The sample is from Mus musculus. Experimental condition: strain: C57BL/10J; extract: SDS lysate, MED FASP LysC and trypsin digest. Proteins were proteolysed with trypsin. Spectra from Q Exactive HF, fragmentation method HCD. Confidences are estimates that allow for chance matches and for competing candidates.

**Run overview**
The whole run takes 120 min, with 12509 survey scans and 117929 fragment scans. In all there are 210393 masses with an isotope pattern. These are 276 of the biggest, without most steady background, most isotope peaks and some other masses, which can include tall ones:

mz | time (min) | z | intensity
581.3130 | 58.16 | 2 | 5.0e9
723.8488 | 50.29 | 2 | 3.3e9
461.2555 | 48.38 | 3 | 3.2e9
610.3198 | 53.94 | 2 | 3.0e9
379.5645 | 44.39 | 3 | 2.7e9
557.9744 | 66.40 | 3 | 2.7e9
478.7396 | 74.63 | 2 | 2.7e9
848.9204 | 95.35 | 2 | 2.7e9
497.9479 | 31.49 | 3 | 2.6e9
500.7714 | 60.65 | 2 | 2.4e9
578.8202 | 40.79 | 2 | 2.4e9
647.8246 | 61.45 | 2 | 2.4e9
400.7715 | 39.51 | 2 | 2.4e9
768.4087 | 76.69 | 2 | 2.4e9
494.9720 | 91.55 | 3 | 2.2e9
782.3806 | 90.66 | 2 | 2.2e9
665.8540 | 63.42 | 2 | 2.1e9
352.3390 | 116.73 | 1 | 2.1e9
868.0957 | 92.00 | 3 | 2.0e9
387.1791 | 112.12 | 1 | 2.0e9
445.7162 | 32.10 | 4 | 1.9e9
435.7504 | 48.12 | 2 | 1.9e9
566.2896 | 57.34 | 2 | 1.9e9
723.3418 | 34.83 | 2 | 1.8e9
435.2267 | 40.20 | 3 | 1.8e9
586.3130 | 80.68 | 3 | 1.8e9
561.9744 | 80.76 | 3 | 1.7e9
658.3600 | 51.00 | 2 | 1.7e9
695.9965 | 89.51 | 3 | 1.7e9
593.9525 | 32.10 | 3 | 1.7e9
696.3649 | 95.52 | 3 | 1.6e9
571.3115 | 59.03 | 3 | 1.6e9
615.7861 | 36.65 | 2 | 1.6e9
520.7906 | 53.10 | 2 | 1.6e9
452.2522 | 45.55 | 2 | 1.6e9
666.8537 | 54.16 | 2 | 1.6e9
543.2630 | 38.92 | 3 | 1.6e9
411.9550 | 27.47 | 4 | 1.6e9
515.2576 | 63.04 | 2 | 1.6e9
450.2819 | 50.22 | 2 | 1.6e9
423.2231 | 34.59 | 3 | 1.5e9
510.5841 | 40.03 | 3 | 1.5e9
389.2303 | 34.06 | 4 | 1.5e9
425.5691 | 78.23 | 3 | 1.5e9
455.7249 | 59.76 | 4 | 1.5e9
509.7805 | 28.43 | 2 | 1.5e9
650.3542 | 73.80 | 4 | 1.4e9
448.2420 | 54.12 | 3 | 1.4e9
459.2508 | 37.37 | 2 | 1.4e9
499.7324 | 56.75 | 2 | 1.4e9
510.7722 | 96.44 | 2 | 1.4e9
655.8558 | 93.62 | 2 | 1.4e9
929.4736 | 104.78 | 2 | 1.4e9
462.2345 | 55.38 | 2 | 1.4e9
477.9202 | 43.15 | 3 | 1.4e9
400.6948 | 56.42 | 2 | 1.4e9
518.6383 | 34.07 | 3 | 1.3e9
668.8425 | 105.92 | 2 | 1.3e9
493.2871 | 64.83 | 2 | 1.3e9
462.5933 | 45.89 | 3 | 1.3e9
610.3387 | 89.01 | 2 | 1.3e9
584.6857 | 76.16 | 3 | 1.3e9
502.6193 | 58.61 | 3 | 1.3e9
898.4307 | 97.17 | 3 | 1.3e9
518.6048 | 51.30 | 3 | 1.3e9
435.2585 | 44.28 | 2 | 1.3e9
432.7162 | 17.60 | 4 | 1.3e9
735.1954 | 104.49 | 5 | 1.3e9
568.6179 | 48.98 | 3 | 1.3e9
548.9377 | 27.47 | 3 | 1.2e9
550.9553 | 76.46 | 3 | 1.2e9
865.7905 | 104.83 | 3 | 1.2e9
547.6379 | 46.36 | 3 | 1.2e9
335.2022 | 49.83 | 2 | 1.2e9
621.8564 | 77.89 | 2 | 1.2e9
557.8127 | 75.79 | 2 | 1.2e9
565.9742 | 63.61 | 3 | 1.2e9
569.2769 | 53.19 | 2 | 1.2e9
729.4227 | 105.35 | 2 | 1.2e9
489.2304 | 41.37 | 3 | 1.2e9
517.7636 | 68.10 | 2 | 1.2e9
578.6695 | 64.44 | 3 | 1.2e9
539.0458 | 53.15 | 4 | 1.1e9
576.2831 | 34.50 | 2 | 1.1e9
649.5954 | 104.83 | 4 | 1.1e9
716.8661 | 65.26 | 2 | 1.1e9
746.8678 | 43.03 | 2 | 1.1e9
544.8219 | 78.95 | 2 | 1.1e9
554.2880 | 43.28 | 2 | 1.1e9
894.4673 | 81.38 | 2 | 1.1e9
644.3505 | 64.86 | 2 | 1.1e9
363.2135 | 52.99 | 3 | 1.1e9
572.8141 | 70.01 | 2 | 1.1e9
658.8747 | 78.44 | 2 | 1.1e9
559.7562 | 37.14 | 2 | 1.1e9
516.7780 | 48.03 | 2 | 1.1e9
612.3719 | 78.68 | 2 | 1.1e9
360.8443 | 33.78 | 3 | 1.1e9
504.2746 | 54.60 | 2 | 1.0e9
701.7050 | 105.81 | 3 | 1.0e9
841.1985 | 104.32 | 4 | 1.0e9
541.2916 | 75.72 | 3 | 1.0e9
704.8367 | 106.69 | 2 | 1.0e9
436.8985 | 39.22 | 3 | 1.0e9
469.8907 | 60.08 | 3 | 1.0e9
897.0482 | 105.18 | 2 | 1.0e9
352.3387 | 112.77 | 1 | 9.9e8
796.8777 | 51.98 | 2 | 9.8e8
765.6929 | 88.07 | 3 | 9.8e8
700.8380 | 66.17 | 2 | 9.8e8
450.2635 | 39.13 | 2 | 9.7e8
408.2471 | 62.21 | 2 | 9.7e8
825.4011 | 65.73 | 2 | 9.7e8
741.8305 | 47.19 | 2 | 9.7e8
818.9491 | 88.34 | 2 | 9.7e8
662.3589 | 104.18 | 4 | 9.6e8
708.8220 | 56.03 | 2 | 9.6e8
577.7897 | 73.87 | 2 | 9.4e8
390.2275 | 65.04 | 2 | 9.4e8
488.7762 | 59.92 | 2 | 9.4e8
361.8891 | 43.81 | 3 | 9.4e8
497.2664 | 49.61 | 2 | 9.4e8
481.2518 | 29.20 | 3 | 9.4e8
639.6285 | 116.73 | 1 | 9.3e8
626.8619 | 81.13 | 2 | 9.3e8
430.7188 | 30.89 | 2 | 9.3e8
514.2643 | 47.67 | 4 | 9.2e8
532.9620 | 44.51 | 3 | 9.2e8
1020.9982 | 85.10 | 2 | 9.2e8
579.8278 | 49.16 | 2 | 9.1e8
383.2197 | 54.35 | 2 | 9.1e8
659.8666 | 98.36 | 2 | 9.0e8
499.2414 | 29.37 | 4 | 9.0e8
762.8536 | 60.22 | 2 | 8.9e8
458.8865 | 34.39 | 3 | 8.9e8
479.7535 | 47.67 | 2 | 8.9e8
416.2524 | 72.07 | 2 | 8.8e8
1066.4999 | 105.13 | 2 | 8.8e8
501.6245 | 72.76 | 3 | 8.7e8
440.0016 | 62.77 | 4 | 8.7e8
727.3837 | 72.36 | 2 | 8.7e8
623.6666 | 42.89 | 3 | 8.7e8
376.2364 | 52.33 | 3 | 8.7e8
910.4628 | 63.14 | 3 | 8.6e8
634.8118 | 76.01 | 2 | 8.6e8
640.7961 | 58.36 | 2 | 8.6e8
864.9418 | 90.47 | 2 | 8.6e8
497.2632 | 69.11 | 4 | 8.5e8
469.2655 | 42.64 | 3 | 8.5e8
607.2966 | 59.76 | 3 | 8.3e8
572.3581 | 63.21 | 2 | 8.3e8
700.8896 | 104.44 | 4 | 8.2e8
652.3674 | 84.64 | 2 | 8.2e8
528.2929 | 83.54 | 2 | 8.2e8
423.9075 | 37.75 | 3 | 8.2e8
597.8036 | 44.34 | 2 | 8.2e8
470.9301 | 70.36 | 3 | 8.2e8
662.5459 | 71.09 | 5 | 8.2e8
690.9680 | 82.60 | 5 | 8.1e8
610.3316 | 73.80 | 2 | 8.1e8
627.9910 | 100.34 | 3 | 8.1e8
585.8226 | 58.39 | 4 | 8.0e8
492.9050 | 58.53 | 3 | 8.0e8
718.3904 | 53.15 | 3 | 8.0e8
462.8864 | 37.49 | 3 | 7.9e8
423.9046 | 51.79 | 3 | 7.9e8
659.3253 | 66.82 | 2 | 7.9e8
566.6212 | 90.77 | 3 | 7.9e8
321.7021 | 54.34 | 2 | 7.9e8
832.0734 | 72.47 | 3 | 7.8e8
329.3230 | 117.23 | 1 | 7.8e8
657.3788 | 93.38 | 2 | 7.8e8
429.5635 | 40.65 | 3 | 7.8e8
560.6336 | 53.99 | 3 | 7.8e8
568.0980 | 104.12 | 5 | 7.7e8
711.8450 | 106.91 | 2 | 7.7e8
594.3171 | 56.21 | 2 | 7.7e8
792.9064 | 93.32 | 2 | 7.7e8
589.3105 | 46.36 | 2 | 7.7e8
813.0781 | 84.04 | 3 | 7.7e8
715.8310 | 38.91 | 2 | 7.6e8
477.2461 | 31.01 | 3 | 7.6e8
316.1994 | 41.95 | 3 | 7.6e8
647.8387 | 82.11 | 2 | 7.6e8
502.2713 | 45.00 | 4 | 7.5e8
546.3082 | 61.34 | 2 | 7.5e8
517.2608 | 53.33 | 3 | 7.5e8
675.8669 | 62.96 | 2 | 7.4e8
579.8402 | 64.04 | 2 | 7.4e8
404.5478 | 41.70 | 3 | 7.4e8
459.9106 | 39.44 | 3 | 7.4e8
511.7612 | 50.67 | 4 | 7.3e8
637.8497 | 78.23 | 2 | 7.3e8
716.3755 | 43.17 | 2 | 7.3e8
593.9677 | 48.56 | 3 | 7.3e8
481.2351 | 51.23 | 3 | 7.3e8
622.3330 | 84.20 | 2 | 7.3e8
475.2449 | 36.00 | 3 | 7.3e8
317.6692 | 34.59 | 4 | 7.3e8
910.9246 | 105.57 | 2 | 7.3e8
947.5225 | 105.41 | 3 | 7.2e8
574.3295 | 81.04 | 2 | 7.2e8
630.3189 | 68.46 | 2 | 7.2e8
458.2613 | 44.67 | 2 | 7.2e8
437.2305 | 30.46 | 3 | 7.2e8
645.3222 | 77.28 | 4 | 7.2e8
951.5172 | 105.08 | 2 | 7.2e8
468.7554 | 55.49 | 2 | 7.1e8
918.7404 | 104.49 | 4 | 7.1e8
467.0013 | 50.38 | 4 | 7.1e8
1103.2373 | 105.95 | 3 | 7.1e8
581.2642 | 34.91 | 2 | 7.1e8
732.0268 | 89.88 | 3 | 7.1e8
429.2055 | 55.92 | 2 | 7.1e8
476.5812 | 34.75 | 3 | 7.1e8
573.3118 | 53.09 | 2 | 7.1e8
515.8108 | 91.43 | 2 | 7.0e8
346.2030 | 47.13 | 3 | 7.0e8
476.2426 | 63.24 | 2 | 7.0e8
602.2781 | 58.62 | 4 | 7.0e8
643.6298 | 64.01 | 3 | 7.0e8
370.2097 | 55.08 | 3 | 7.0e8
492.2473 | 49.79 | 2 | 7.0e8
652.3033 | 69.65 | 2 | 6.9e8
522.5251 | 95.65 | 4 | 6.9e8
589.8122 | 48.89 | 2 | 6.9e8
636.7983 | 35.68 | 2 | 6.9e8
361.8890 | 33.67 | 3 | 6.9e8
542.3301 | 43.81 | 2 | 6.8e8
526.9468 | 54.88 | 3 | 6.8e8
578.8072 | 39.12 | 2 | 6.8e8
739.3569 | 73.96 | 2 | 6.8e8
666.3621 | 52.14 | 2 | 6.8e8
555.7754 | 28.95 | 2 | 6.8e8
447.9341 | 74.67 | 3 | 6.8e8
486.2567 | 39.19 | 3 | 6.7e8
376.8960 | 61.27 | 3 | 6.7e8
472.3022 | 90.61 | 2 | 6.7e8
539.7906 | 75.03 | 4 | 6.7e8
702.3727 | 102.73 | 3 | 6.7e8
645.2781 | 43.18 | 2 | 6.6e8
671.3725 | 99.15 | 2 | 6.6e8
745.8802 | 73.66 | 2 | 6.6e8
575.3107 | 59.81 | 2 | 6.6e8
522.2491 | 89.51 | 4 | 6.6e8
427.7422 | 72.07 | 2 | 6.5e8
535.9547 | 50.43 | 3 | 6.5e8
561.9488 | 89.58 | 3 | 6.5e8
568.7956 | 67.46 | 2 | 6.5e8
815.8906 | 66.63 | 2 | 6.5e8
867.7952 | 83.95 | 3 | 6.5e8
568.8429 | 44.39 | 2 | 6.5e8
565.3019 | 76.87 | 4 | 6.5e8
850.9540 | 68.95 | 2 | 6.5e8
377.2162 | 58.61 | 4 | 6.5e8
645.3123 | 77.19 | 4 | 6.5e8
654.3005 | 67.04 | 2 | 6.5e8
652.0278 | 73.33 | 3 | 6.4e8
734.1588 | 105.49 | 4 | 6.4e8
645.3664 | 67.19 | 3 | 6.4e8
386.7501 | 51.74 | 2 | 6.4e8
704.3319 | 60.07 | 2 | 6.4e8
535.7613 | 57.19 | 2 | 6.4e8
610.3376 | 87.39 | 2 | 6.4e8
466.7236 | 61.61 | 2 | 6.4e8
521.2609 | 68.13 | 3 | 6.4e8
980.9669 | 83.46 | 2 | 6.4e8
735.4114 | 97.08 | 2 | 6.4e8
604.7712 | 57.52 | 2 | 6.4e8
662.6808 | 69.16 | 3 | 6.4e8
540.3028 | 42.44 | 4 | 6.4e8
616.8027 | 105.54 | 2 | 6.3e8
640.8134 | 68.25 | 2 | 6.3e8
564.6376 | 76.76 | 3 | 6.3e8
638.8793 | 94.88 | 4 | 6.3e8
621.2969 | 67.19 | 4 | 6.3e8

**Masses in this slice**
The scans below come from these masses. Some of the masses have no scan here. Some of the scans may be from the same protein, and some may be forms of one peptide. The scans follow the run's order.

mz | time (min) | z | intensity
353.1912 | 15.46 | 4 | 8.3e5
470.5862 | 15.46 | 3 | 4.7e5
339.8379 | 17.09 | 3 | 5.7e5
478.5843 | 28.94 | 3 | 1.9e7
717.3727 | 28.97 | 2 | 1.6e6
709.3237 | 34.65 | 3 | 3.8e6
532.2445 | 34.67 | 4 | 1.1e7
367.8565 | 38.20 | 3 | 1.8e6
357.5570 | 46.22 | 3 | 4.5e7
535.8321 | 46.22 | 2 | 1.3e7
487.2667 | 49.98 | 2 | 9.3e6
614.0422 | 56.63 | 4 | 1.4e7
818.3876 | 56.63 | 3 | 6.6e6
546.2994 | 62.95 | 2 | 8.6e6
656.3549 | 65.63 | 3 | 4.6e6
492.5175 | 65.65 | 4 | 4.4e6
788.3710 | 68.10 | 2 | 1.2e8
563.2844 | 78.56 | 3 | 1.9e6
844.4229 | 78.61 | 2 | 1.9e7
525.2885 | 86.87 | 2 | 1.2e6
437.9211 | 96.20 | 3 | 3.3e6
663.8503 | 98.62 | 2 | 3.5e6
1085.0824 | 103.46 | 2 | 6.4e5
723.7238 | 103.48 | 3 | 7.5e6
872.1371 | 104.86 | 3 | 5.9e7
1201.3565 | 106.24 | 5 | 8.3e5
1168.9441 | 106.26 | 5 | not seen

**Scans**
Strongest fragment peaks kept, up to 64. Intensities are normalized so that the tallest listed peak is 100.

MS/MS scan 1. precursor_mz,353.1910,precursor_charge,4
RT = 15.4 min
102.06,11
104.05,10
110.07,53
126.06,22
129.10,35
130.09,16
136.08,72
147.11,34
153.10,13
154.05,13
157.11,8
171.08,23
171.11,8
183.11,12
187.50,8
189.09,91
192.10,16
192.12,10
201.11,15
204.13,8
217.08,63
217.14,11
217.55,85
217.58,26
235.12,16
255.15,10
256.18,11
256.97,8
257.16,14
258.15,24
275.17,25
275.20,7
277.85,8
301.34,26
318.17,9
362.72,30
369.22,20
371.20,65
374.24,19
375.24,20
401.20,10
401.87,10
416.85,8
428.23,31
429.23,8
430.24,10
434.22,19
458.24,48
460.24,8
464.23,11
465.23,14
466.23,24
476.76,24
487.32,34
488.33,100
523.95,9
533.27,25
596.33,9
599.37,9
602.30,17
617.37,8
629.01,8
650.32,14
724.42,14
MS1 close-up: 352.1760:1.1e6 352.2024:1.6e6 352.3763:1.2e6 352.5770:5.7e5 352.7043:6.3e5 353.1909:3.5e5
Best hit: RVDSPMLNRHGK (confident)
Source protein: Serine/threonine-protein kinase BRSK2 (Brsk2, Q69Z98)
Peaks accounted for: immonium M = 104.05, immonium H = 110.07, y1-H2O+ = 129.10, y1-NH3+ = 130.09, y1+ = 147.11, y2+ = 204.13, b2+ = 256.18, y8+++ = 318.17, y6++ = 362.72, b3+ = 371.20, y7++ = 428.23, a4+ = 430.24, b4+ = 458.24, internal NRHG = 465.23, y8++ = 476.76, y6+ = 724.42

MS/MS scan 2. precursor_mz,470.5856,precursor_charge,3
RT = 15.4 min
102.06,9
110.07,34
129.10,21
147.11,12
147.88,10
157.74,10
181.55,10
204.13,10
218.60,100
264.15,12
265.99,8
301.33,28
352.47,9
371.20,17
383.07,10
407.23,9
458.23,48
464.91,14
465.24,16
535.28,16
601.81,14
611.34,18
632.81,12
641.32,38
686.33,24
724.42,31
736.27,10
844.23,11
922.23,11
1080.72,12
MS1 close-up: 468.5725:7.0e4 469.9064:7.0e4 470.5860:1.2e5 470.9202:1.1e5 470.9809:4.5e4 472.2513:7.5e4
The same neutral mass as scan 1, in a different charge state and at about the same time. Shared peaks include scan 1's b3+, b4+, y1+, y2+ and y6+.
Best hit: RVDSPMLNRHGK (confident)
Source protein: Serine/threonine-protein kinase BRSK2 (Brsk2, Q69Z98)
Peaks accounted for: immonium H = 110.07, y1-H2O+ = 129.10, y1+ = 147.11, y2+ = 204.13, b3+ = 371.20, b4+ = 458.23, precursor-NH3+++ = 464.91, precursor-NH3+++ iso1 = 465.24, b9++ = 535.28, y5+ = 611.34, b6+ = 686.33, y6+ = 724.42

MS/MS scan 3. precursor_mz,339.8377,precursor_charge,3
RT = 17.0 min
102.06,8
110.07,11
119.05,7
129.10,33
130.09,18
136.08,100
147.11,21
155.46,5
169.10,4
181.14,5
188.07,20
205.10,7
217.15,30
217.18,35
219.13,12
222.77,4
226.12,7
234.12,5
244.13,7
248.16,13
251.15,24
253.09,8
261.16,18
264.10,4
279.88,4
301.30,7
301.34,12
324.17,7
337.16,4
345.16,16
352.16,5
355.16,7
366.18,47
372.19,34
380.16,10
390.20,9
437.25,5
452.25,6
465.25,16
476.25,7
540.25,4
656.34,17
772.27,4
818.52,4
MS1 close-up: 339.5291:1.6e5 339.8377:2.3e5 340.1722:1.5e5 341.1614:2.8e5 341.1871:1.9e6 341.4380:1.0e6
Best hit: LHDVYENK (confident)
Source protein: Serine/threonine-protein kinase BRSK2 (Brsk2, Q69Z98) (or a close relative)
Peaks accounted for: immonium E = 102.06, immonium H = 110.07, y1-H2O+ = 129.10, y1-NH3+ = 130.09, immonium Y = 136.08, y1+ = 147.11, y2-NH3+ = 244.13, b2+ = 251.15, internal HD = 253.09, y2+ = 261.16, internal HDV = 352.16, b3+ = 366.18, y3-H2O+ = 372.19, y3+ = 390.20, a4+ = 437.25, b4+ = 465.25

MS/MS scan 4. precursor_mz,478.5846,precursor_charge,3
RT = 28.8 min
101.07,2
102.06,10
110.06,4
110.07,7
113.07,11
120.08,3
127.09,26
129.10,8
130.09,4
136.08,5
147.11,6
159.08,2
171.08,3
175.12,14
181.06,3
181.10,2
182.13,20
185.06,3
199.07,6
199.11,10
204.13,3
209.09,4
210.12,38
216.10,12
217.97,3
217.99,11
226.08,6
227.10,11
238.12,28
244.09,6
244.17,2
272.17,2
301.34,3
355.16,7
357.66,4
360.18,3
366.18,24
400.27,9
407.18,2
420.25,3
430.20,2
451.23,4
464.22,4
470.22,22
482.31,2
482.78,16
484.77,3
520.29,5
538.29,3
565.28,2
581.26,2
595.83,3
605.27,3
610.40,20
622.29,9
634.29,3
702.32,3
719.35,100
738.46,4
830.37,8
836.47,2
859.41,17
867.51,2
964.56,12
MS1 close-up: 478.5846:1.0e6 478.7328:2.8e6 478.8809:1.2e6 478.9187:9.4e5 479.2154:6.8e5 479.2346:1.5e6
Best hit: NEPEPEQPIPRK (confident)
Source protein: Serine/threonine-protein kinase BRSK2 (Brsk2, Q69Z98)
Peaks accounted for: immonium Q = 101.07, immonium E = 102.06, y1-H2O+ = 129.10, y1-NH3+ = 130.09, y1+ = 147.11, a2+ = 216.10, b2-H2O+ = 226.08, b2+ = 244.09, y3+ = 400.27, y8++ = 482.78, y9-H2O++ = 538.29, y10++ = 595.83, y5+ = 610.40, y6+ = 738.46, y7+ = 867.51, y8+ = 964.56

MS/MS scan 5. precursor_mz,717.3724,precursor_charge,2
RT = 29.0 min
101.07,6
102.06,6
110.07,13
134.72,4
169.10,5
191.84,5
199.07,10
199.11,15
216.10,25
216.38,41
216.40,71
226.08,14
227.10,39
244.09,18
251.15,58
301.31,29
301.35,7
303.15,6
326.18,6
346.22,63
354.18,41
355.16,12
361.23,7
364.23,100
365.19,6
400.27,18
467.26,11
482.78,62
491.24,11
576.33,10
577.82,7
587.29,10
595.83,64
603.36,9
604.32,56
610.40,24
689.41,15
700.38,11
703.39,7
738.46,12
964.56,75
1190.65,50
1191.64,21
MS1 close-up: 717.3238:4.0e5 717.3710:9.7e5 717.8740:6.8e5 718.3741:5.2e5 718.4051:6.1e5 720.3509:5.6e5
Same neutral mass as scan 4, in a different charge state and at about the same time. Shared peaks include that scan's b2+, y3+, y5+, y6+, y8+, y8++ and y10++.
Best hit: NEPEPEQPIPRK (fairly confident)
Source protein: Serine/threonine-protein kinase BRSK2 (Brsk2, Q69Z98)
Peaks accounted for: immonium Q = 101.07, immonium E = 102.06, a2+ = 216.10, b2-H2O+ = 226.08, b2+ = 244.09, internal PEQ = 355.16, y6-NH3++ = 361.23, y3+ = 400.27, y8++ = 482.78, y10++ = 595.83, y5+ = 610.40, y6+ = 738.46, y8+ = 964.56, y10+ = 1190.65

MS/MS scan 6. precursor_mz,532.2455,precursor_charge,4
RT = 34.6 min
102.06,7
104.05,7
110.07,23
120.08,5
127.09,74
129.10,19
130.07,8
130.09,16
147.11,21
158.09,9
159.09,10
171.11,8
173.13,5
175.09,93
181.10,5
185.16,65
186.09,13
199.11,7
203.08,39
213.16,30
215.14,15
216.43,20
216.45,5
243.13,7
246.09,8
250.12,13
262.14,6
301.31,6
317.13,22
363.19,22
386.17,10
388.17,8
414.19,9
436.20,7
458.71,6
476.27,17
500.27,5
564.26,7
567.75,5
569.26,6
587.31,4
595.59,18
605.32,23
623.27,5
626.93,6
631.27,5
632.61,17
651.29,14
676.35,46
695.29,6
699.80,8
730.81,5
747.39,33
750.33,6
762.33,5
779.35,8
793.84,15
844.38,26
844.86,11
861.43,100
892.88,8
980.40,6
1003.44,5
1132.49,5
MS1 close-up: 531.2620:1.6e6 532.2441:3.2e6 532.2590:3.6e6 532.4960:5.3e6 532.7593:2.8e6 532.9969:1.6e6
Best hit: VLEPTSTHESEHQSGAWCK (confident)
Source protein: Adhesion G protein-coupled receptor L1 (Adgrl1, Q80TR1)
Peaks accounted for: immonium E = 102.06, immonium H = 110.07, y1-H2O+ = 129.10, y1-NH3+ = 130.09, y1+ = 147.11, immonium W = 159.09, a2+ = 185.16, b2+ = 213.16, y2+ = 250.12, y3+ = 436.20, y8++ = 458.71, y5+ = 564.26, y16+++ = 595.59, y6+ = 651.29, y12++ = 699.80, y7-NH3+ = 762.33, y7+ = 779.35, y14++ = 793.84, y10+ = 1132.49

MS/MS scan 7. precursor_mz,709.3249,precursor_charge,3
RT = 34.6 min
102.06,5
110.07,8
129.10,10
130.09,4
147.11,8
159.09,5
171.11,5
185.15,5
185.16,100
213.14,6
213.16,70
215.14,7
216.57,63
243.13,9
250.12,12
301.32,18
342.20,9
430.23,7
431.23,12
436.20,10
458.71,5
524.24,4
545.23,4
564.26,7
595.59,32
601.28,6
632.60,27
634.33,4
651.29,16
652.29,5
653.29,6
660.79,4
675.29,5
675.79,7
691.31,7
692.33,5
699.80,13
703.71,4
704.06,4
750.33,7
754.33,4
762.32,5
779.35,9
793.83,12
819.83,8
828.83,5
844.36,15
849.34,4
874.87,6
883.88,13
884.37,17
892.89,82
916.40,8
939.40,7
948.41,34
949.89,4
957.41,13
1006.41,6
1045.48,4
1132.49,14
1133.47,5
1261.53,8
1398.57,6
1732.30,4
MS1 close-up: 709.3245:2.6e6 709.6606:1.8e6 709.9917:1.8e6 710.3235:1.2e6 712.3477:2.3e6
Same neutral mass as scan 6, in a different charge state and at about the same time. Recurring here: that scan's y5+, y6+, y7+, y8++, y10+, y12++, y14++ and y16+++.
Best hit: VLEPTSTHESEHQSGAWCK (confident)
Source protein: Adhesion G protein-coupled receptor L1 (Adgrl1, Q80TR1)
Peaks accounted for: immonium E = 102.06, immonium H = 110.07, y1-H2O+ = 129.10, y1-NH3+ = 130.09, y1+ = 147.11, immonium W = 159.09, a2+ = 185.16, b2+ = 213.16, internal LE-CO = 215.14, internal LE = 243.13, y2+ = 250.12, b3+ = 342.20, y3+ = 436.20, y8++ = 458.71, internal PTSTH = 524.24, y5+ = 564.26, y16+++ = 595.59, y6+ = 651.29, internal PTSTHE = 653.29, y12++ = 699.80, y13++ = 750.33, y7-NH3+ = 762.32, y7+ = 779.35, y14++ = 793.83, y15++ = 844.36, y16-H2O++ = 883.88, y16-NH3++ = 884.37, y16++ = 892.89, y8+ = 916.40, y17-H2O++ = 948.41, y17++ = 957.41, y10+ = 1132.49, y11+ = 1261.53, y12+ = 1398.57

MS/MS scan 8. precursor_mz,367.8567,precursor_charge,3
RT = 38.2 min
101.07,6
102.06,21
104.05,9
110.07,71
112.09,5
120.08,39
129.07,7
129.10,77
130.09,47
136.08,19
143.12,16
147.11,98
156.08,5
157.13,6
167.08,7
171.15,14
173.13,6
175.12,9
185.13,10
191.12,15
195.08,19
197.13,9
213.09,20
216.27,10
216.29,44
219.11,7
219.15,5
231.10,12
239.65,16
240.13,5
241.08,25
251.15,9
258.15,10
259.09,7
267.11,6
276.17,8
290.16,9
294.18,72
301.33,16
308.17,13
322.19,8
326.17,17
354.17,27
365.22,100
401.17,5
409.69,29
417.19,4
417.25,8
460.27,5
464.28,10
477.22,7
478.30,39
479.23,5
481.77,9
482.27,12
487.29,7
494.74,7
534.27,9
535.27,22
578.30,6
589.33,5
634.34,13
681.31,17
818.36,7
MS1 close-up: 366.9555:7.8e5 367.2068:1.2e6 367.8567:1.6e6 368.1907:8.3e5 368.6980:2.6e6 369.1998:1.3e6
Best hit: LGIHCVTCQK (confident)
Source protein: Serine/threonine-protein kinase BRSK2 (Brsk2, Q69Z98)
Peaks accounted for: immonium Q = 101.07, immonium H = 110.07, y1-H2O+ = 129.10, y1-NH3+ = 130.09, a2+ = 143.12, y1+ = 147.11, y2-NH3+ = 258.15, y7-NH3++ = 401.17, y7++ = 409.69, y4+ = 479.23, y9++ = 494.74, y5+ = 578.30, y6+ = 681.31, y7+ = 818.36

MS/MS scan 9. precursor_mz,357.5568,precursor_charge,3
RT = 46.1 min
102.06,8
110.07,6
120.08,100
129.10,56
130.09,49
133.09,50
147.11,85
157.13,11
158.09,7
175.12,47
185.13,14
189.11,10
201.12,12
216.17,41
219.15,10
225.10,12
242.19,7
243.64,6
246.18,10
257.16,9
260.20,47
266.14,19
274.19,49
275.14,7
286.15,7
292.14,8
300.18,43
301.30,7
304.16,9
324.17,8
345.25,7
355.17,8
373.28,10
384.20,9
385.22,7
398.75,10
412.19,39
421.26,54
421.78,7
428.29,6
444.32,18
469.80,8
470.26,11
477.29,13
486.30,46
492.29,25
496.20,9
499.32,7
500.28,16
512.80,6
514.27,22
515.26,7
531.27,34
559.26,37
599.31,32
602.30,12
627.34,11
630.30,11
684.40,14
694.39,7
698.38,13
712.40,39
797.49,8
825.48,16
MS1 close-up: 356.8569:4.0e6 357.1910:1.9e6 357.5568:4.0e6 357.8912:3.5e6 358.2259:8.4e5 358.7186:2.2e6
Best hit: VEREIAILK (confident)
Source protein: Serine/threonine-protein kinase BRSK2 (Brsk2, Q69Z98) (or a close relative)
Peaks accounted for: immonium E = 102.06, y1-H2O+ = 129.10, y1-NH3+ = 130.09, y1+ = 147.11, a2+ = 201.12, y2-H2O+ = 242.19, y2+ = 260.20, y3+ = 373.28, b3+ = 385.22, y7++ = 421.78, y4+ = 444.32, y8-H2O++ = 477.29, y8++ = 486.30, b4+ = 514.27, b5+ = 627.34, b6+ = 698.38

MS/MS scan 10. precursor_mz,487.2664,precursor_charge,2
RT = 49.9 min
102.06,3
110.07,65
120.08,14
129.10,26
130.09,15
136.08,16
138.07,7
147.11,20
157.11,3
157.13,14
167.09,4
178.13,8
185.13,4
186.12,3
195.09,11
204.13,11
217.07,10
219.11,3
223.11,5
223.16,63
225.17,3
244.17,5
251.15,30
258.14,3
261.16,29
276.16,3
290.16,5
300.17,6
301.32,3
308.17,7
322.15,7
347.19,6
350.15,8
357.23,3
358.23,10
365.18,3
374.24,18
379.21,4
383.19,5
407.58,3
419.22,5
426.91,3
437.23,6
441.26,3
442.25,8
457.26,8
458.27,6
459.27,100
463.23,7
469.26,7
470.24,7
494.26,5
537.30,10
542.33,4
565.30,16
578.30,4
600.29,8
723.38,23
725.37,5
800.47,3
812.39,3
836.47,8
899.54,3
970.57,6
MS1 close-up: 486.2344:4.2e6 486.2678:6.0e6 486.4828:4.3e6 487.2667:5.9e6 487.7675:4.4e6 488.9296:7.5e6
Best hit: HIWYIGGK (confident)
Source protein: Serine/threonine-protein kinase BRSK2 (Brsk2, Q69Z98)
Peaks accounted for: immonium H = 110.07, y1-H2O+ = 129.10, y1-NH3+ = 130.09, immonium Y = 136.08, y1+ = 147.11, y2-H2O+ = 186.12, y2+ = 204.13, a2+ = 223.16, b2+ = 251.15, y3+ = 261.16, internal IW = 300.17, internal WY-CO = 322.15, internal WY = 350.15, y4+ = 374.24, b3-H2O+ = 419.22, b3+ = 437.23, internal IWY = 463.23, y5+ = 537.30, b4+ = 600.29, y6+ = 723.38, y7+ = 836.47

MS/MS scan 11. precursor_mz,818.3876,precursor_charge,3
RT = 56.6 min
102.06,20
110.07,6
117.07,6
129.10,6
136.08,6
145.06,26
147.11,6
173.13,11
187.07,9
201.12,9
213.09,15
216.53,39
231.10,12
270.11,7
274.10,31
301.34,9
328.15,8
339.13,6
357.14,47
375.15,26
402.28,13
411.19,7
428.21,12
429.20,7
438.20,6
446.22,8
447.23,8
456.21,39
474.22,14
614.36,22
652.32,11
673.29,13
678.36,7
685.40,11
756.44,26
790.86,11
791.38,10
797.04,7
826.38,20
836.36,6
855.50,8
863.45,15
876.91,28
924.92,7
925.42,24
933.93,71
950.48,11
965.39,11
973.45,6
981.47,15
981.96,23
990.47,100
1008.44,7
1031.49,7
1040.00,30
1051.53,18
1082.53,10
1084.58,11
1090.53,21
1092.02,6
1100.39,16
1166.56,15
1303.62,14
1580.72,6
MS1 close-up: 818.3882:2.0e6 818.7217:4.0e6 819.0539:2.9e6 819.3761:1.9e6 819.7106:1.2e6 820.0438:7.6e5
Best hit: SGETVINTANYHDTSPYRWGGK (confident)
Source protein: Adhesion G protein-coupled receptor L1 (Adgrl1, Q80TR1)
Peaks accounted for: immonium E = 102.06, immonium H = 110.07, a2+ = 117.07, y1-H2O+ = 129.10, immonium Y = 136.08, b2+ = 145.06, y1+ = 147.11, internal TV-CO = 173.13, internal GE = 187.07, internal TV = 201.12, internal ET-H2O = 213.09, internal ET = 231.10, b3+ = 274.10, b4-H2O+ = 357.14, b4+ = 375.15, a5+ = 446.22, y4+ = 447.23, b5-H2O+ = 456.21, b5+ = 474.22, y11++ = 652.32, y13++ = 790.86, y14++ = 826.38, y7+ = 863.45, y15++ = 876.91, y16-H2O++ = 924.92, y16-NH3++ = 925.42, y16++ = 933.93, y8+ = 950.48, y17-H2O++ = 981.47, y17-NH3++ = 981.96, y17++ = 990.47, y18-NH3++ = 1031.49, y18++ = 1040.00, y9+ = 1051.53, y19++ = 1090.53, y10+ = 1166.56, y11+ = 1303.62, y13+ = 1580.72

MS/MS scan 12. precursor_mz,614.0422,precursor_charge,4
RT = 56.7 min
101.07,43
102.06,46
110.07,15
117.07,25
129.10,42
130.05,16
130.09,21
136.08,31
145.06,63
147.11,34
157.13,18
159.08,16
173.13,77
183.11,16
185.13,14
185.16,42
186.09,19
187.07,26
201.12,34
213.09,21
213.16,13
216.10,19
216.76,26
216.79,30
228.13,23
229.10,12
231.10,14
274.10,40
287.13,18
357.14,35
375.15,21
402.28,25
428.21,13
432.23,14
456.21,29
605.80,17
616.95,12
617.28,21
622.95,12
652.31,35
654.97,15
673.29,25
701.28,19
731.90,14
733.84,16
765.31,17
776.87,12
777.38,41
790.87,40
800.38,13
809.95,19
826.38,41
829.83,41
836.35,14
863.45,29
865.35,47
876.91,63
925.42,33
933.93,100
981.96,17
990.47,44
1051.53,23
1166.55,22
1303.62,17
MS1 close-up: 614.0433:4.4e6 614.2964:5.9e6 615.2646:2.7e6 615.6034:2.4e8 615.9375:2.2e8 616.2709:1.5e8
Same neutral mass as scan 11, in a different charge state and at about the same time. Shared peaks include that scan's y10+, y11+, y11++, y13++, y14++, y15++, y16++ and y17++.
Best hit: SGETVINTANYHDTSPYRWGGK (confident)
Source protein: Adhesion G protein-coupled receptor L1 (Adgrl1, Q80TR1)
Peaks accounted for: immonium E = 102.06, immonium H = 110.07, a2+ = 117.07, y1-H2O+ = 129.10, y1-NH3+ = 130.09, immonium Y = 136.08, b2+ = 145.06, y1+ = 147.11, internal GE-CO = 159.08, internal TV-CO = 173.13, internal TV-H2O = 183.11, internal VI-CO = 185.16, internal AN = 186.09, internal GE = 187.07, internal TV = 201.12, internal ET-H2O = 213.09, internal VI = 213.16, internal NT = 216.10, internal IN = 228.13, internal ET = 231.10, b3+ = 274.10, internal NTA = 287.13, b4-H2O+ = 357.14, b4+ = 375.15, y7++ = 432.23, b5-H2O+ = 456.21, y16+++ = 622.95, y11++ = 652.31, y12++ = 733.84, y13++ = 790.87, y14++ = 826.38, y7+ = 863.45, y15++ = 876.91, y16-NH3++ = 925.42, y16++ = 933.93, y17-NH3++ = 981.96, y17++ = 990.47, y9+ = 1051.53, y10+ = 1166.55, y11+ = 1303.62

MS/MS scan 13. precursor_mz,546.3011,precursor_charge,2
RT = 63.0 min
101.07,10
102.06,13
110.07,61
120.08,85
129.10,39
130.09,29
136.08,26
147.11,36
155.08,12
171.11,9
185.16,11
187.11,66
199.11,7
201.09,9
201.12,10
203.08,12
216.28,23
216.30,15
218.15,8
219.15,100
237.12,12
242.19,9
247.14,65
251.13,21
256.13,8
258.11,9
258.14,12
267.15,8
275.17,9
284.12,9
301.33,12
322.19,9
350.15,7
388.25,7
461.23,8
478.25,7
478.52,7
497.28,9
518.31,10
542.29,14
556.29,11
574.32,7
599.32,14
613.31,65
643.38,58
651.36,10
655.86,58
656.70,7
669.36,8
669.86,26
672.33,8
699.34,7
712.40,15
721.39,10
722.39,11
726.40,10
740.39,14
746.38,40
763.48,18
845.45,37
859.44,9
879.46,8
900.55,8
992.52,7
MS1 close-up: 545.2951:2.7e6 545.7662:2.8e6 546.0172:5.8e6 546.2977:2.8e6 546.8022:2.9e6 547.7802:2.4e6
Best hit: VFVCPGTLQK (confident)
Source protein: a variant or close relative of Adhesion G protein-coupled receptor L1 (Adgrl1, Q80TR1)
Peaks accounted for: immonium Q = 101.07, immonium F = 120.08, y1-H2O+ = 129.10, y1-NH3+ = 130.09, y1+ = 147.11, a2+ = 219.15, b2+ = 247.14, internal PGT = 256.13, y2-NH3+ = 258.14, y2+ = 275.17, y6++ = 322.19, internal FVC = 350.15, y3+ = 388.25, y6+ = 643.38, y7+ = 746.38, y8+ = 845.45, y9+ = 992.52

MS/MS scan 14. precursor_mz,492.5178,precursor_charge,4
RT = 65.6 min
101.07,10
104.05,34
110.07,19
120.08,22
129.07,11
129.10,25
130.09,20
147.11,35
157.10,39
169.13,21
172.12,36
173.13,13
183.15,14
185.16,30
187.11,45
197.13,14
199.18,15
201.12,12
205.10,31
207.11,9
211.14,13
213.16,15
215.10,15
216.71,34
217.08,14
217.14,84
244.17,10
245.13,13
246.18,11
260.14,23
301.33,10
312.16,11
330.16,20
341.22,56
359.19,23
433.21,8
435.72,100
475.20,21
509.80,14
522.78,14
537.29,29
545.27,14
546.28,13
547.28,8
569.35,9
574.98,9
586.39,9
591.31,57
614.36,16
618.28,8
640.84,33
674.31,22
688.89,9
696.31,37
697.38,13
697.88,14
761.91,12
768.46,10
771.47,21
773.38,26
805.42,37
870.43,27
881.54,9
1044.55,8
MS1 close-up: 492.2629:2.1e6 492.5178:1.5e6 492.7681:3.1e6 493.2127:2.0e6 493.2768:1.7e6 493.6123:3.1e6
Best hit: MIISELVHNNLRGASGGAK (confident)
Source protein: Adhesion G protein-coupled receptor L1 (Adgrl1, Q80TR1)
Peaks accounted for: immonium M = 104.05, immonium H = 110.07, y1-H2O+ = 129.10, y1-NH3+ = 130.09, y1+ = 147.11, y2-NH3+ = 201.12, a2+ = 217.14, b2+ = 245.13, internal ISE-H2O = 312.16, internal ISE = 330.16, y11++ = 522.78, y16+++ = 537.29, y7+ = 547.28, y17+++ = 574.98, y12++ = 591.31, y13++ = 640.84, y14++ = 697.38, y14++ iso1 = 697.88, y15++ = 761.91, y16++ = 805.42, y11+ = 1044.55

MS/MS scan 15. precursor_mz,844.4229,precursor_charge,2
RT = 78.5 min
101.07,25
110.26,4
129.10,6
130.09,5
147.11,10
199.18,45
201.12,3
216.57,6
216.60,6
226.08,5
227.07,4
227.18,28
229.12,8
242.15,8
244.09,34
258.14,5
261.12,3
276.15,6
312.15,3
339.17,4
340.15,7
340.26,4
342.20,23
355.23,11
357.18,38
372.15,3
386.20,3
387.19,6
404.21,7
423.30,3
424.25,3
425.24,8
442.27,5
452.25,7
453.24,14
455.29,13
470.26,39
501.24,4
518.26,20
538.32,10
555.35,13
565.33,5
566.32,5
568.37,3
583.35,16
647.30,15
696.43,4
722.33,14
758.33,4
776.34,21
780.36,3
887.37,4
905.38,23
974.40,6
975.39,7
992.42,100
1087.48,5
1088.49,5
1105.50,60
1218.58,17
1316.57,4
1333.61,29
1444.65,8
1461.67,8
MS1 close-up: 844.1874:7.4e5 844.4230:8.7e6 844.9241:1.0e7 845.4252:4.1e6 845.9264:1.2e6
Best hit: LLQDLLSEEENQEK (confident)
Source protein: Serine/threonine-protein kinase BRSK2 (Brsk2, Q69Z98)
Peaks accounted for: immonium Q = 101.07, y1-H2O+ = 129.10, y1-NH3+ = 130.09, y1+ = 147.11, a2+ = 199.18, internal LS = 201.12, b2+ = 227.18, internal DL = 229.12, internal LQ = 242.15, internal QD = 244.09, y2-H2O+ = 258.14, y2+ = 276.15, internal DLL = 342.20, b3+ = 355.23, internal LQD = 357.18, internal ENQ = 372.15, y3-H2O+ = 386.20, y3-NH3+ = 387.19, y3+ = 404.21, a4+ = 442.27, b4-H2O+ = 452.25, b4-NH3+ = 453.24, b4+ = 470.26, y4+ = 518.26, a5+ = 555.35, b5-H2O+ = 565.33, b5-NH3+ = 566.32, b5+ = 583.35, y5+ = 647.30, b6+ = 696.43, y12-H2O++ = 722.33, y6-H2O+ = 758.33, y6+ = 776.34, y7-H2O+ = 887.37, y7+ = 905.38, y8-H2O+ = 974.40, y8-NH3+ = 975.39, y8+ = 992.42, y9-H2O+ = 1087.48, y9-H2O+ iso1 = 1088.49, y9+ = 1105.50, y10+ = 1218.58, y11-NH3+ = 1316.57, y11+ = 1333.61, y12-NH3+ = 1444.65, y12+ = 1461.67

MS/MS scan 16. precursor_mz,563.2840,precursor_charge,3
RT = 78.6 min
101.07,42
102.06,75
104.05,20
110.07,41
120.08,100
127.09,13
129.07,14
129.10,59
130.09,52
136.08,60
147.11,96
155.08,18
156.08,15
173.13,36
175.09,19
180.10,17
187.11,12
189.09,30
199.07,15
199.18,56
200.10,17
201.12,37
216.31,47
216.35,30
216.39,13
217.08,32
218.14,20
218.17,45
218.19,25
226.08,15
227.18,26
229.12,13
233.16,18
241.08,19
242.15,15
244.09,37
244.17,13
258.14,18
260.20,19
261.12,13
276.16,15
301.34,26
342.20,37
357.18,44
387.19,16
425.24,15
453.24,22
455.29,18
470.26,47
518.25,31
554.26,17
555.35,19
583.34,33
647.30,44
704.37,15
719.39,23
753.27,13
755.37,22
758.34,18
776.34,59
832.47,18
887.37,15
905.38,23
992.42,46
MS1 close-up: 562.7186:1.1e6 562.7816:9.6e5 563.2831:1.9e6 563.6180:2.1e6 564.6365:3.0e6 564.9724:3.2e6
The same neutral mass as scan 15, at another charge and at about the same time. The peaks in common include that scan's b5+, y1+, y2+, y4+, y5+, y6+, y7+ and y8+.
Best hit: LLQDLLSEEENQEK (confident)
Source protein: Serine/threonine-protein kinase BRSK2 (Brsk2, Q69Z98)
Peaks accounted for: immonium Q = 101.07, immonium E = 102.06, y1-H2O+ = 129.10, y1-NH3+ = 130.09, y1+ = 147.11, a2+ = 199.18, b2+ = 227.18, y2-H2O+ = 258.14, y2+ = 276.16, internal DLL = 342.20, internal LQD = 357.18, y3-NH3+ = 387.19, b4-NH3+ = 453.24, b4+ = 470.26, y4+ = 518.25, a5+ = 555.35, b5+ = 583.34, y5+ = 647.30, y6+ = 776.34, y7-H2O+ = 887.37, y7+ = 905.38, y8+ = 992.42

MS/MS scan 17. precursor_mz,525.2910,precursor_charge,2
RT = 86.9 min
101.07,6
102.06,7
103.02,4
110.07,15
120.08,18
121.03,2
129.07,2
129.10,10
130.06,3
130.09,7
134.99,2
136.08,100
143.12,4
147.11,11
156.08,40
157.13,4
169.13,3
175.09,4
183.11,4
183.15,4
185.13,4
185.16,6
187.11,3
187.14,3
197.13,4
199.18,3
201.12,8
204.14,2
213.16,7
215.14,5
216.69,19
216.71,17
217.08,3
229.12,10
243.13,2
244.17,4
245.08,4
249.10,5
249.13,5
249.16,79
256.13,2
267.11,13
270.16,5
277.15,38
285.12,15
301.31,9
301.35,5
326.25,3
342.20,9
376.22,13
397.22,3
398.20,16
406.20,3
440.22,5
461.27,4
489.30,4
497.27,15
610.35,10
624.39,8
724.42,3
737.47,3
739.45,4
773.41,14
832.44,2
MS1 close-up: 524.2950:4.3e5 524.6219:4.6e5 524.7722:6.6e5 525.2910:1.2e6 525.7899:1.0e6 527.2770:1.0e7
Best hit: YLYLVLEH (fairly confident)
Source protein: Serine/threonine-protein kinase BRSK2 (Brsk2, Q69Z98) (or a close relative)
Peaks accounted for: immonium E = 102.06, immonium H = 110.07, immonium Y = 136.08, y1+ = 156.08, internal LV-CO = 185.16, internal LV = 213.16, internal LE-CO = 215.14, internal LE = 243.13, a2+ = 249.16, y2-H2O+ = 267.11, b2+ = 277.15, y2+ = 285.12, internal VLE = 342.20, internal YLV = 376.22, y3+ = 398.20, b3+ = 440.22, internal LYLV = 489.30, y4+ = 497.27, y5+ = 610.35, y6+ = 773.41

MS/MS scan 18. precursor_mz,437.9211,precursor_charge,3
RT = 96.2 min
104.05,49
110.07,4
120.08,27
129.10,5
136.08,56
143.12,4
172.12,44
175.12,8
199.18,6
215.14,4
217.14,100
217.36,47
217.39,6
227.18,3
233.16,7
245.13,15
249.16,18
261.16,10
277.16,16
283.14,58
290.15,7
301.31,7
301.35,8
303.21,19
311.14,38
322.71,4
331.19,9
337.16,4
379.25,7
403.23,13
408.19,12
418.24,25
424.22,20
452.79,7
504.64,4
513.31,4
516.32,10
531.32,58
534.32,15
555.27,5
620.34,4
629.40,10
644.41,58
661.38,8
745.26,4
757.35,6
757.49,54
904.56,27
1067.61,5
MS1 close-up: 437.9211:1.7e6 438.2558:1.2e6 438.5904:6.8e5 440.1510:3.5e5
Best hit: MIYFLLLDRK (confident)
Source protein: Serine/threonine-protein kinase BRSK2 (Brsk2, Q69Z98)
Peaks accounted for: immonium M = 104.05, immonium F = 120.08, y1-H2O+ = 129.10, immonium Y = 136.08, internal LL-CO = 199.18, a2+ = 217.14, internal LL = 227.18, internal FL-CO = 233.16, b2+ = 245.13, internal IY-CO = 249.16, internal FL = 261.16, internal IY = 277.16, internal YF-CO = 283.14, y2+ = 303.21, internal YF = 311.14, y5++ = 322.71, y6++ = 379.25, b3+ = 408.19, y3+ = 418.24, internal IYF = 424.22, y7++ = 452.79, y4-H2O+ = 513.31, y4+ = 531.32, y8++ = 534.32, b4+ = 555.27, y5+ = 644.41, y6+ = 757.49, y7+ = 904.56, y8+ = 1067.61

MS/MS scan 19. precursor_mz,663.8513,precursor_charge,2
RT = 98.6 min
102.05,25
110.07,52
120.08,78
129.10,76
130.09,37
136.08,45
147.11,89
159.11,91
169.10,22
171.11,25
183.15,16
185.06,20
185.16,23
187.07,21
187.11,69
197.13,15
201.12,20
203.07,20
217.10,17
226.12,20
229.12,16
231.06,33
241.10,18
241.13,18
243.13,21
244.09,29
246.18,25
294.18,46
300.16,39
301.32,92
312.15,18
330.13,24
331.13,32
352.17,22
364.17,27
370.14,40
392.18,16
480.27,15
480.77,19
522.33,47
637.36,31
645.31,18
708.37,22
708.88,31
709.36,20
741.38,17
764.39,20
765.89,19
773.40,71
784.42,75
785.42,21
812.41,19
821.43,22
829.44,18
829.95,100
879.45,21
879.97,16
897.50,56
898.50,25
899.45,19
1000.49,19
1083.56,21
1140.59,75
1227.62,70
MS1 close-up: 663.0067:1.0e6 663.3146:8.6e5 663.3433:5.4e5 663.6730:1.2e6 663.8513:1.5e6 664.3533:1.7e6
Best hit: VSGGELFDYLVK (confident)
Source protein: Serine/threonine-protein kinase BRSK2 (Brsk2, Q69Z98) (or a close relative)
Peaks accounted for: immonium E = 102.05, immonium F = 120.08, y1-H2O+ = 129.10, y1-NH3+ = 130.09, immonium Y = 136.08, y1+ = 147.11, a2+ = 159.11, b2-H2O+ = 169.10, b2+ = 187.11, b3-H2O+ = 226.12, internal GGE = 244.09, y2+ = 246.18, internal GEL = 300.16, internal SGGE = 331.13, internal DYL = 392.18, y4+ = 522.33, y5+ = 637.36, y6+ = 784.42, y7+ = 897.50, y9+ = 1083.56, y10+ = 1140.59, y11+ = 1227.62

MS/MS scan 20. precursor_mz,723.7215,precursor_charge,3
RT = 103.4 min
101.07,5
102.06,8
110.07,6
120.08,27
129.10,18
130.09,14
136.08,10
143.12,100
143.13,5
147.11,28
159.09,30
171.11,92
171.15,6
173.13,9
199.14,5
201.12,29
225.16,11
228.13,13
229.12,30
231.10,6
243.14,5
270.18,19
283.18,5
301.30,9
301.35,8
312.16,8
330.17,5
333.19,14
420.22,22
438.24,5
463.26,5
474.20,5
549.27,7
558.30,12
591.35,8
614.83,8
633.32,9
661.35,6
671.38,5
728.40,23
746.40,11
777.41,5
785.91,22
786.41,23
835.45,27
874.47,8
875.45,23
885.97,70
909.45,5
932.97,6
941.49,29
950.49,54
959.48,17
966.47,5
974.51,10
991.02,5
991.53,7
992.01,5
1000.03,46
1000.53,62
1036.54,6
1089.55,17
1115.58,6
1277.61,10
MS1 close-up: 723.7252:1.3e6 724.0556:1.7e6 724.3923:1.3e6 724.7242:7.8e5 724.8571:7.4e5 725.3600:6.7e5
Best hit: AVVETVDNLLRPEALESWK (confident)
Source protein: Adhesion G protein-coupled receptor L1 (Adgrl1, Q80TR1)
Peaks accounted for: immonium E = 102.06, y1-H2O+ = 129.10, y1-NH3+ = 130.09, a2+ = 143.12, y1+ = 147.11, immonium W = 159.09, b2+ = 171.11, internal VV-CO = 171.15, internal TV-CO = 173.13, internal VV = 199.14, internal TV = 201.12, internal NL = 228.13, internal VE = 229.12, internal ET = 231.10, internal LE = 243.14, b3+ = 270.18, internal VET-H2O = 312.16, internal VET = 330.17, y2+ = 333.19, y3+ = 420.22, y4+ = 549.27, y9++ = 558.30, y10++ = 614.83, y11++ = 671.38, y12++ = 728.40, y13-NH3++ = 777.41, y13++ = 785.91, y13++ iso1 = 786.41, y14++ = 835.45, y15++ = 885.97, b9+ = 941.49, y16++ = 950.49, y8+ = 959.48, y17-H2O++ = 991.02, y17-H2O++ iso1 = 991.53, y17++ = 1000.03, y17++ iso1 = 1000.53, y9+ = 1115.58

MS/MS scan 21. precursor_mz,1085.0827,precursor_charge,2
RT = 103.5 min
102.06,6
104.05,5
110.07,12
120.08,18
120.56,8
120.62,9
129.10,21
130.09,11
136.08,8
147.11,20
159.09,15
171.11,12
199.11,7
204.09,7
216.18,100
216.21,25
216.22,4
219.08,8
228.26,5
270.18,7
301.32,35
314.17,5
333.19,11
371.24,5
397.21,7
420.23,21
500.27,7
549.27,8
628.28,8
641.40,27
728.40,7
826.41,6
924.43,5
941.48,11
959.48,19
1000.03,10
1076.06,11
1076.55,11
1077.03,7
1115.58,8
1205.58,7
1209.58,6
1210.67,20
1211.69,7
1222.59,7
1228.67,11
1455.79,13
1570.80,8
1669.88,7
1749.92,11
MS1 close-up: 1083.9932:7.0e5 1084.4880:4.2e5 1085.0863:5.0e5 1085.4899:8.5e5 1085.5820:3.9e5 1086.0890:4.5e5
Same neutral mass as scan 20, at another charge and at about the same time. Recurring here: scan 20's y1+, y2+, y3+, y4+, y8+, y9+, y12++ and y17++.
Best hit: AVVETVDNLLRPEALESWK (confident)
Source protein: Adhesion G protein-coupled receptor L1 (Adgrl1, Q80TR1)
Peaks accounted for: immonium E = 102.06, y1-H2O+ = 129.10, y1-NH3+ = 130.09, y1+ = 147.11, immonium W = 159.09, b2+ = 171.11, b3+ = 270.18, internal EAL = 314.17, y2+ = 333.19, y3+ = 420.23, b5+ = 500.27, y4+ = 549.27, y12++ = 728.40, b9+ = 941.48, y8+ = 959.48, y17++ = 1000.03, precursor-H2O++ = 1076.06, precursor-NH3++ = 1076.55, y9+ = 1115.58, b11+ = 1210.67, y10+ = 1228.67, y12+ = 1455.79, y13+ = 1570.80, y14+ = 1669.88, b16+ = 1749.92

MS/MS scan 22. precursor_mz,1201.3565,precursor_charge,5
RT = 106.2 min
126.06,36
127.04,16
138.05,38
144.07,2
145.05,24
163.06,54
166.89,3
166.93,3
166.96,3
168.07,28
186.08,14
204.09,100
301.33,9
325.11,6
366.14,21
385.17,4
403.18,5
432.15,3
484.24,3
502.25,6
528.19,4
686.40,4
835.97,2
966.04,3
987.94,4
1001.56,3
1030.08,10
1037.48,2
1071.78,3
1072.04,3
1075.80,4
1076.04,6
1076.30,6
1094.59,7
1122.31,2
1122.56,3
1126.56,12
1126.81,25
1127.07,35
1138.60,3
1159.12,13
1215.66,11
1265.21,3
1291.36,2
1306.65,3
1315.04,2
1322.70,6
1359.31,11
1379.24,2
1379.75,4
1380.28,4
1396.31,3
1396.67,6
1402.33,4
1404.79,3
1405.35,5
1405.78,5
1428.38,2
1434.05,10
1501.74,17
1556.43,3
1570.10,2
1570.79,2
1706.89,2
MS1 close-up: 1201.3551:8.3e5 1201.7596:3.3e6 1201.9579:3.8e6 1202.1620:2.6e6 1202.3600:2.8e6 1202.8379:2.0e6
Best hit: DMN(+1702.58)ATEQVHTATMLLDVLEEGAFLLADNVREPARFLAAK (fairly confident)
Source protein: Adhesion G protein-coupled receptor L1 (Adgrl1, Q80TR1)
Peaks accounted for: ox HexNAc fragment = 138.05, ox HexNAc fragment = 144.07, ox HexNAc-2H2O = 168.07, ox HexNAc-H2O = 186.08, ox HexNAc = 204.09, ox HexHexNAc = 366.14, b4+ = 432.15, ox Hex2HexNAc = 528.19, y12++ = 686.40, y15++ = 835.97, y17++ = 966.04, y18++ = 1001.56, y19++ = 1030.08, Y0++++ = 1075.80, Y0++++ iso1 = 1076.04, Y0++++ iso2 = 1076.30, y20++ = 1094.59, Y1++++ = 1126.56, Y1++++ iso1 = 1126.81, Y1++++ iso2 = 1127.07, y21++ = 1159.12, y22++ = 1215.66, y23++ = 1265.21, y24++ = 1322.70, y25++ = 1379.24, y25++ iso1 = 1379.75, Y0+++ = 1434.05, Y1+++ = 1501.74

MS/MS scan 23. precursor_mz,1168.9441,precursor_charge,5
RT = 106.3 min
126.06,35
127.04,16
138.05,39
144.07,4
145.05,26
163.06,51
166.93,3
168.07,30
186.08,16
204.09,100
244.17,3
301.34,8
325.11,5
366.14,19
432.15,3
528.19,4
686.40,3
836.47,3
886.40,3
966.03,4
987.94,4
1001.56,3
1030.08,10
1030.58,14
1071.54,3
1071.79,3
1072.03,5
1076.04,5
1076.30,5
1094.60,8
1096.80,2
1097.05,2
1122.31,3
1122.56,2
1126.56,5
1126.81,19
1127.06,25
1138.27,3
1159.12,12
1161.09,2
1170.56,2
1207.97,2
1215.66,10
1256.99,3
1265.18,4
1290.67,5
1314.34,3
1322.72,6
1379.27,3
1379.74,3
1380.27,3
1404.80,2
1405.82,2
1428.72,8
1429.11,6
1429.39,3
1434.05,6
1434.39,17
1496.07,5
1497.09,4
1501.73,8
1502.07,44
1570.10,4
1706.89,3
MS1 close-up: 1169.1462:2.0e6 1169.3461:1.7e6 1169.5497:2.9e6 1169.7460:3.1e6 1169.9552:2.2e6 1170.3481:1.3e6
Best hit: DMN(+1540.53)ATEQVHTATMLLDVLEEGAFLLADNVREPARFLAAK (fairly confident)
Source protein: Adhesion G protein-coupled receptor L1 (Adgrl1, Q80TR1)
Peaks accounted for: ox HexNAc fragment = 138.05, ox HexNAc fragment = 144.07, ox HexNAc-2H2O = 168.07, ox HexNAc-H2O = 186.08, ox HexNAc = 204.09, ox HexHexNAc = 366.14, b4+ = 432.15, ox Hex2HexNAc = 528.19, y12++ = 686.40, b16++ = 886.40, y17++ = 966.03, y18++ = 1001.56, y19++ = 1030.08, y19++ iso1 = 1030.58, y20++ = 1094.60, Y1++++ = 1126.56, Y1++++ iso1 = 1126.81, Y1++++ iso2 = 1127.06, y21++ = 1159.12, y22++ = 1215.66, y23++ = 1265.18, y24++ = 1322.72, y25++ = 1379.27, Y0+++ = 1434.05, Y0+++ iso1 = 1434.39, Y1+++ = 1501.73

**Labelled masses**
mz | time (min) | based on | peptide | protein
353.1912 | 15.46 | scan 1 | RVDSPMLNRHGK | Brsk2
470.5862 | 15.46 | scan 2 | RVDSPMLNRHGK | Brsk2
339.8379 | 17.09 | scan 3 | LHDVYENK | Brsk2 (or a close relative)
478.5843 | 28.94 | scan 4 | NEPEPEQPIPRK | Brsk2
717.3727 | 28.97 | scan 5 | NEPEPEQPIPRK | Brsk2
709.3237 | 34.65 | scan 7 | VLEPTSTHESEHQSGAWCK | Adgrl1
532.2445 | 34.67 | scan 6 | VLEPTSTHESEHQSGAWCK | Adgrl1
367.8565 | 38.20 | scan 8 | LGIHCVTCQK | Brsk2
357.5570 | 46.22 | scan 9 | VEREIAILK | Brsk2 (or a close relative)
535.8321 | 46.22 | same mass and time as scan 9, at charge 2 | VEREIAILK | Brsk2 (or a close relative)
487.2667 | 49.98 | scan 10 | HIWYIGGK | Brsk2
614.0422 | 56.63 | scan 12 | SGETVINTANYHDTSPYRWGGK | Adgrl1
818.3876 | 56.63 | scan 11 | SGETVINTANYHDTSPYRWGGK | Adgrl1
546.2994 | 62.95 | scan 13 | VFVCPGTLQK | a variant or close relative of Adgrl1
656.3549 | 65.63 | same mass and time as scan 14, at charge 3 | MIISELVHNNLRGASGGAK | Adgrl1
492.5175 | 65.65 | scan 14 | MIISELVHNNLRGASGGAK | Adgrl1
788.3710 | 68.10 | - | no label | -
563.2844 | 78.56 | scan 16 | LLQDLLSEEENQEK | Brsk2
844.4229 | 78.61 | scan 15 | LLQDLLSEEENQEK | Brsk2
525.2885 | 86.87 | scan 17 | YLYLVLEH | Brsk2 (or a close relative)
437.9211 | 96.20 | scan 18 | MIYFLLLDRK | Brsk2
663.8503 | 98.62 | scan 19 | VSGGELFDYLVK | Brsk2 (or a close relative)
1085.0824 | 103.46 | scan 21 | AVVETVDNLLRPEALESWK | Adgrl1
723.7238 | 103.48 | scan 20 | AVVETVDNLLRPEALESWK | Adgrl1
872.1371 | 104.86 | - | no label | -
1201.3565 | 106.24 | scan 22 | DMN(+1702.58)ATEQVHTATMLLDVLEEGAFLLADNVREPARFLAAK | Adgrl1
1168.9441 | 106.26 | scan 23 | DMN(+1540.53)ATEQVHTATMLLDVLEEGAFLLADNVREPARFLAAK | Adgrl1

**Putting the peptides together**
- Scans 1, 2, 3, 4, 5, 8, 9, 10, 15, 16, 17, 18 and 19: 10 peptides of Serine/threonine-protein kinase BRSK2 (Brsk2, Q69Z98). These scans cover residues 36-45, 64-72, 82-89, 91-110, 268-287, 319-342 and 365-376 of its 735 residues. 4 of the peptides could also come from a close relative.
- Scans 6, 7, 11, 12, 13, 14, 20, 21, 22 and 23: 6 peptides of Adhesion G protein-coupled receptor L1 (Adgrl1, Q80TR1) or of its close relatives.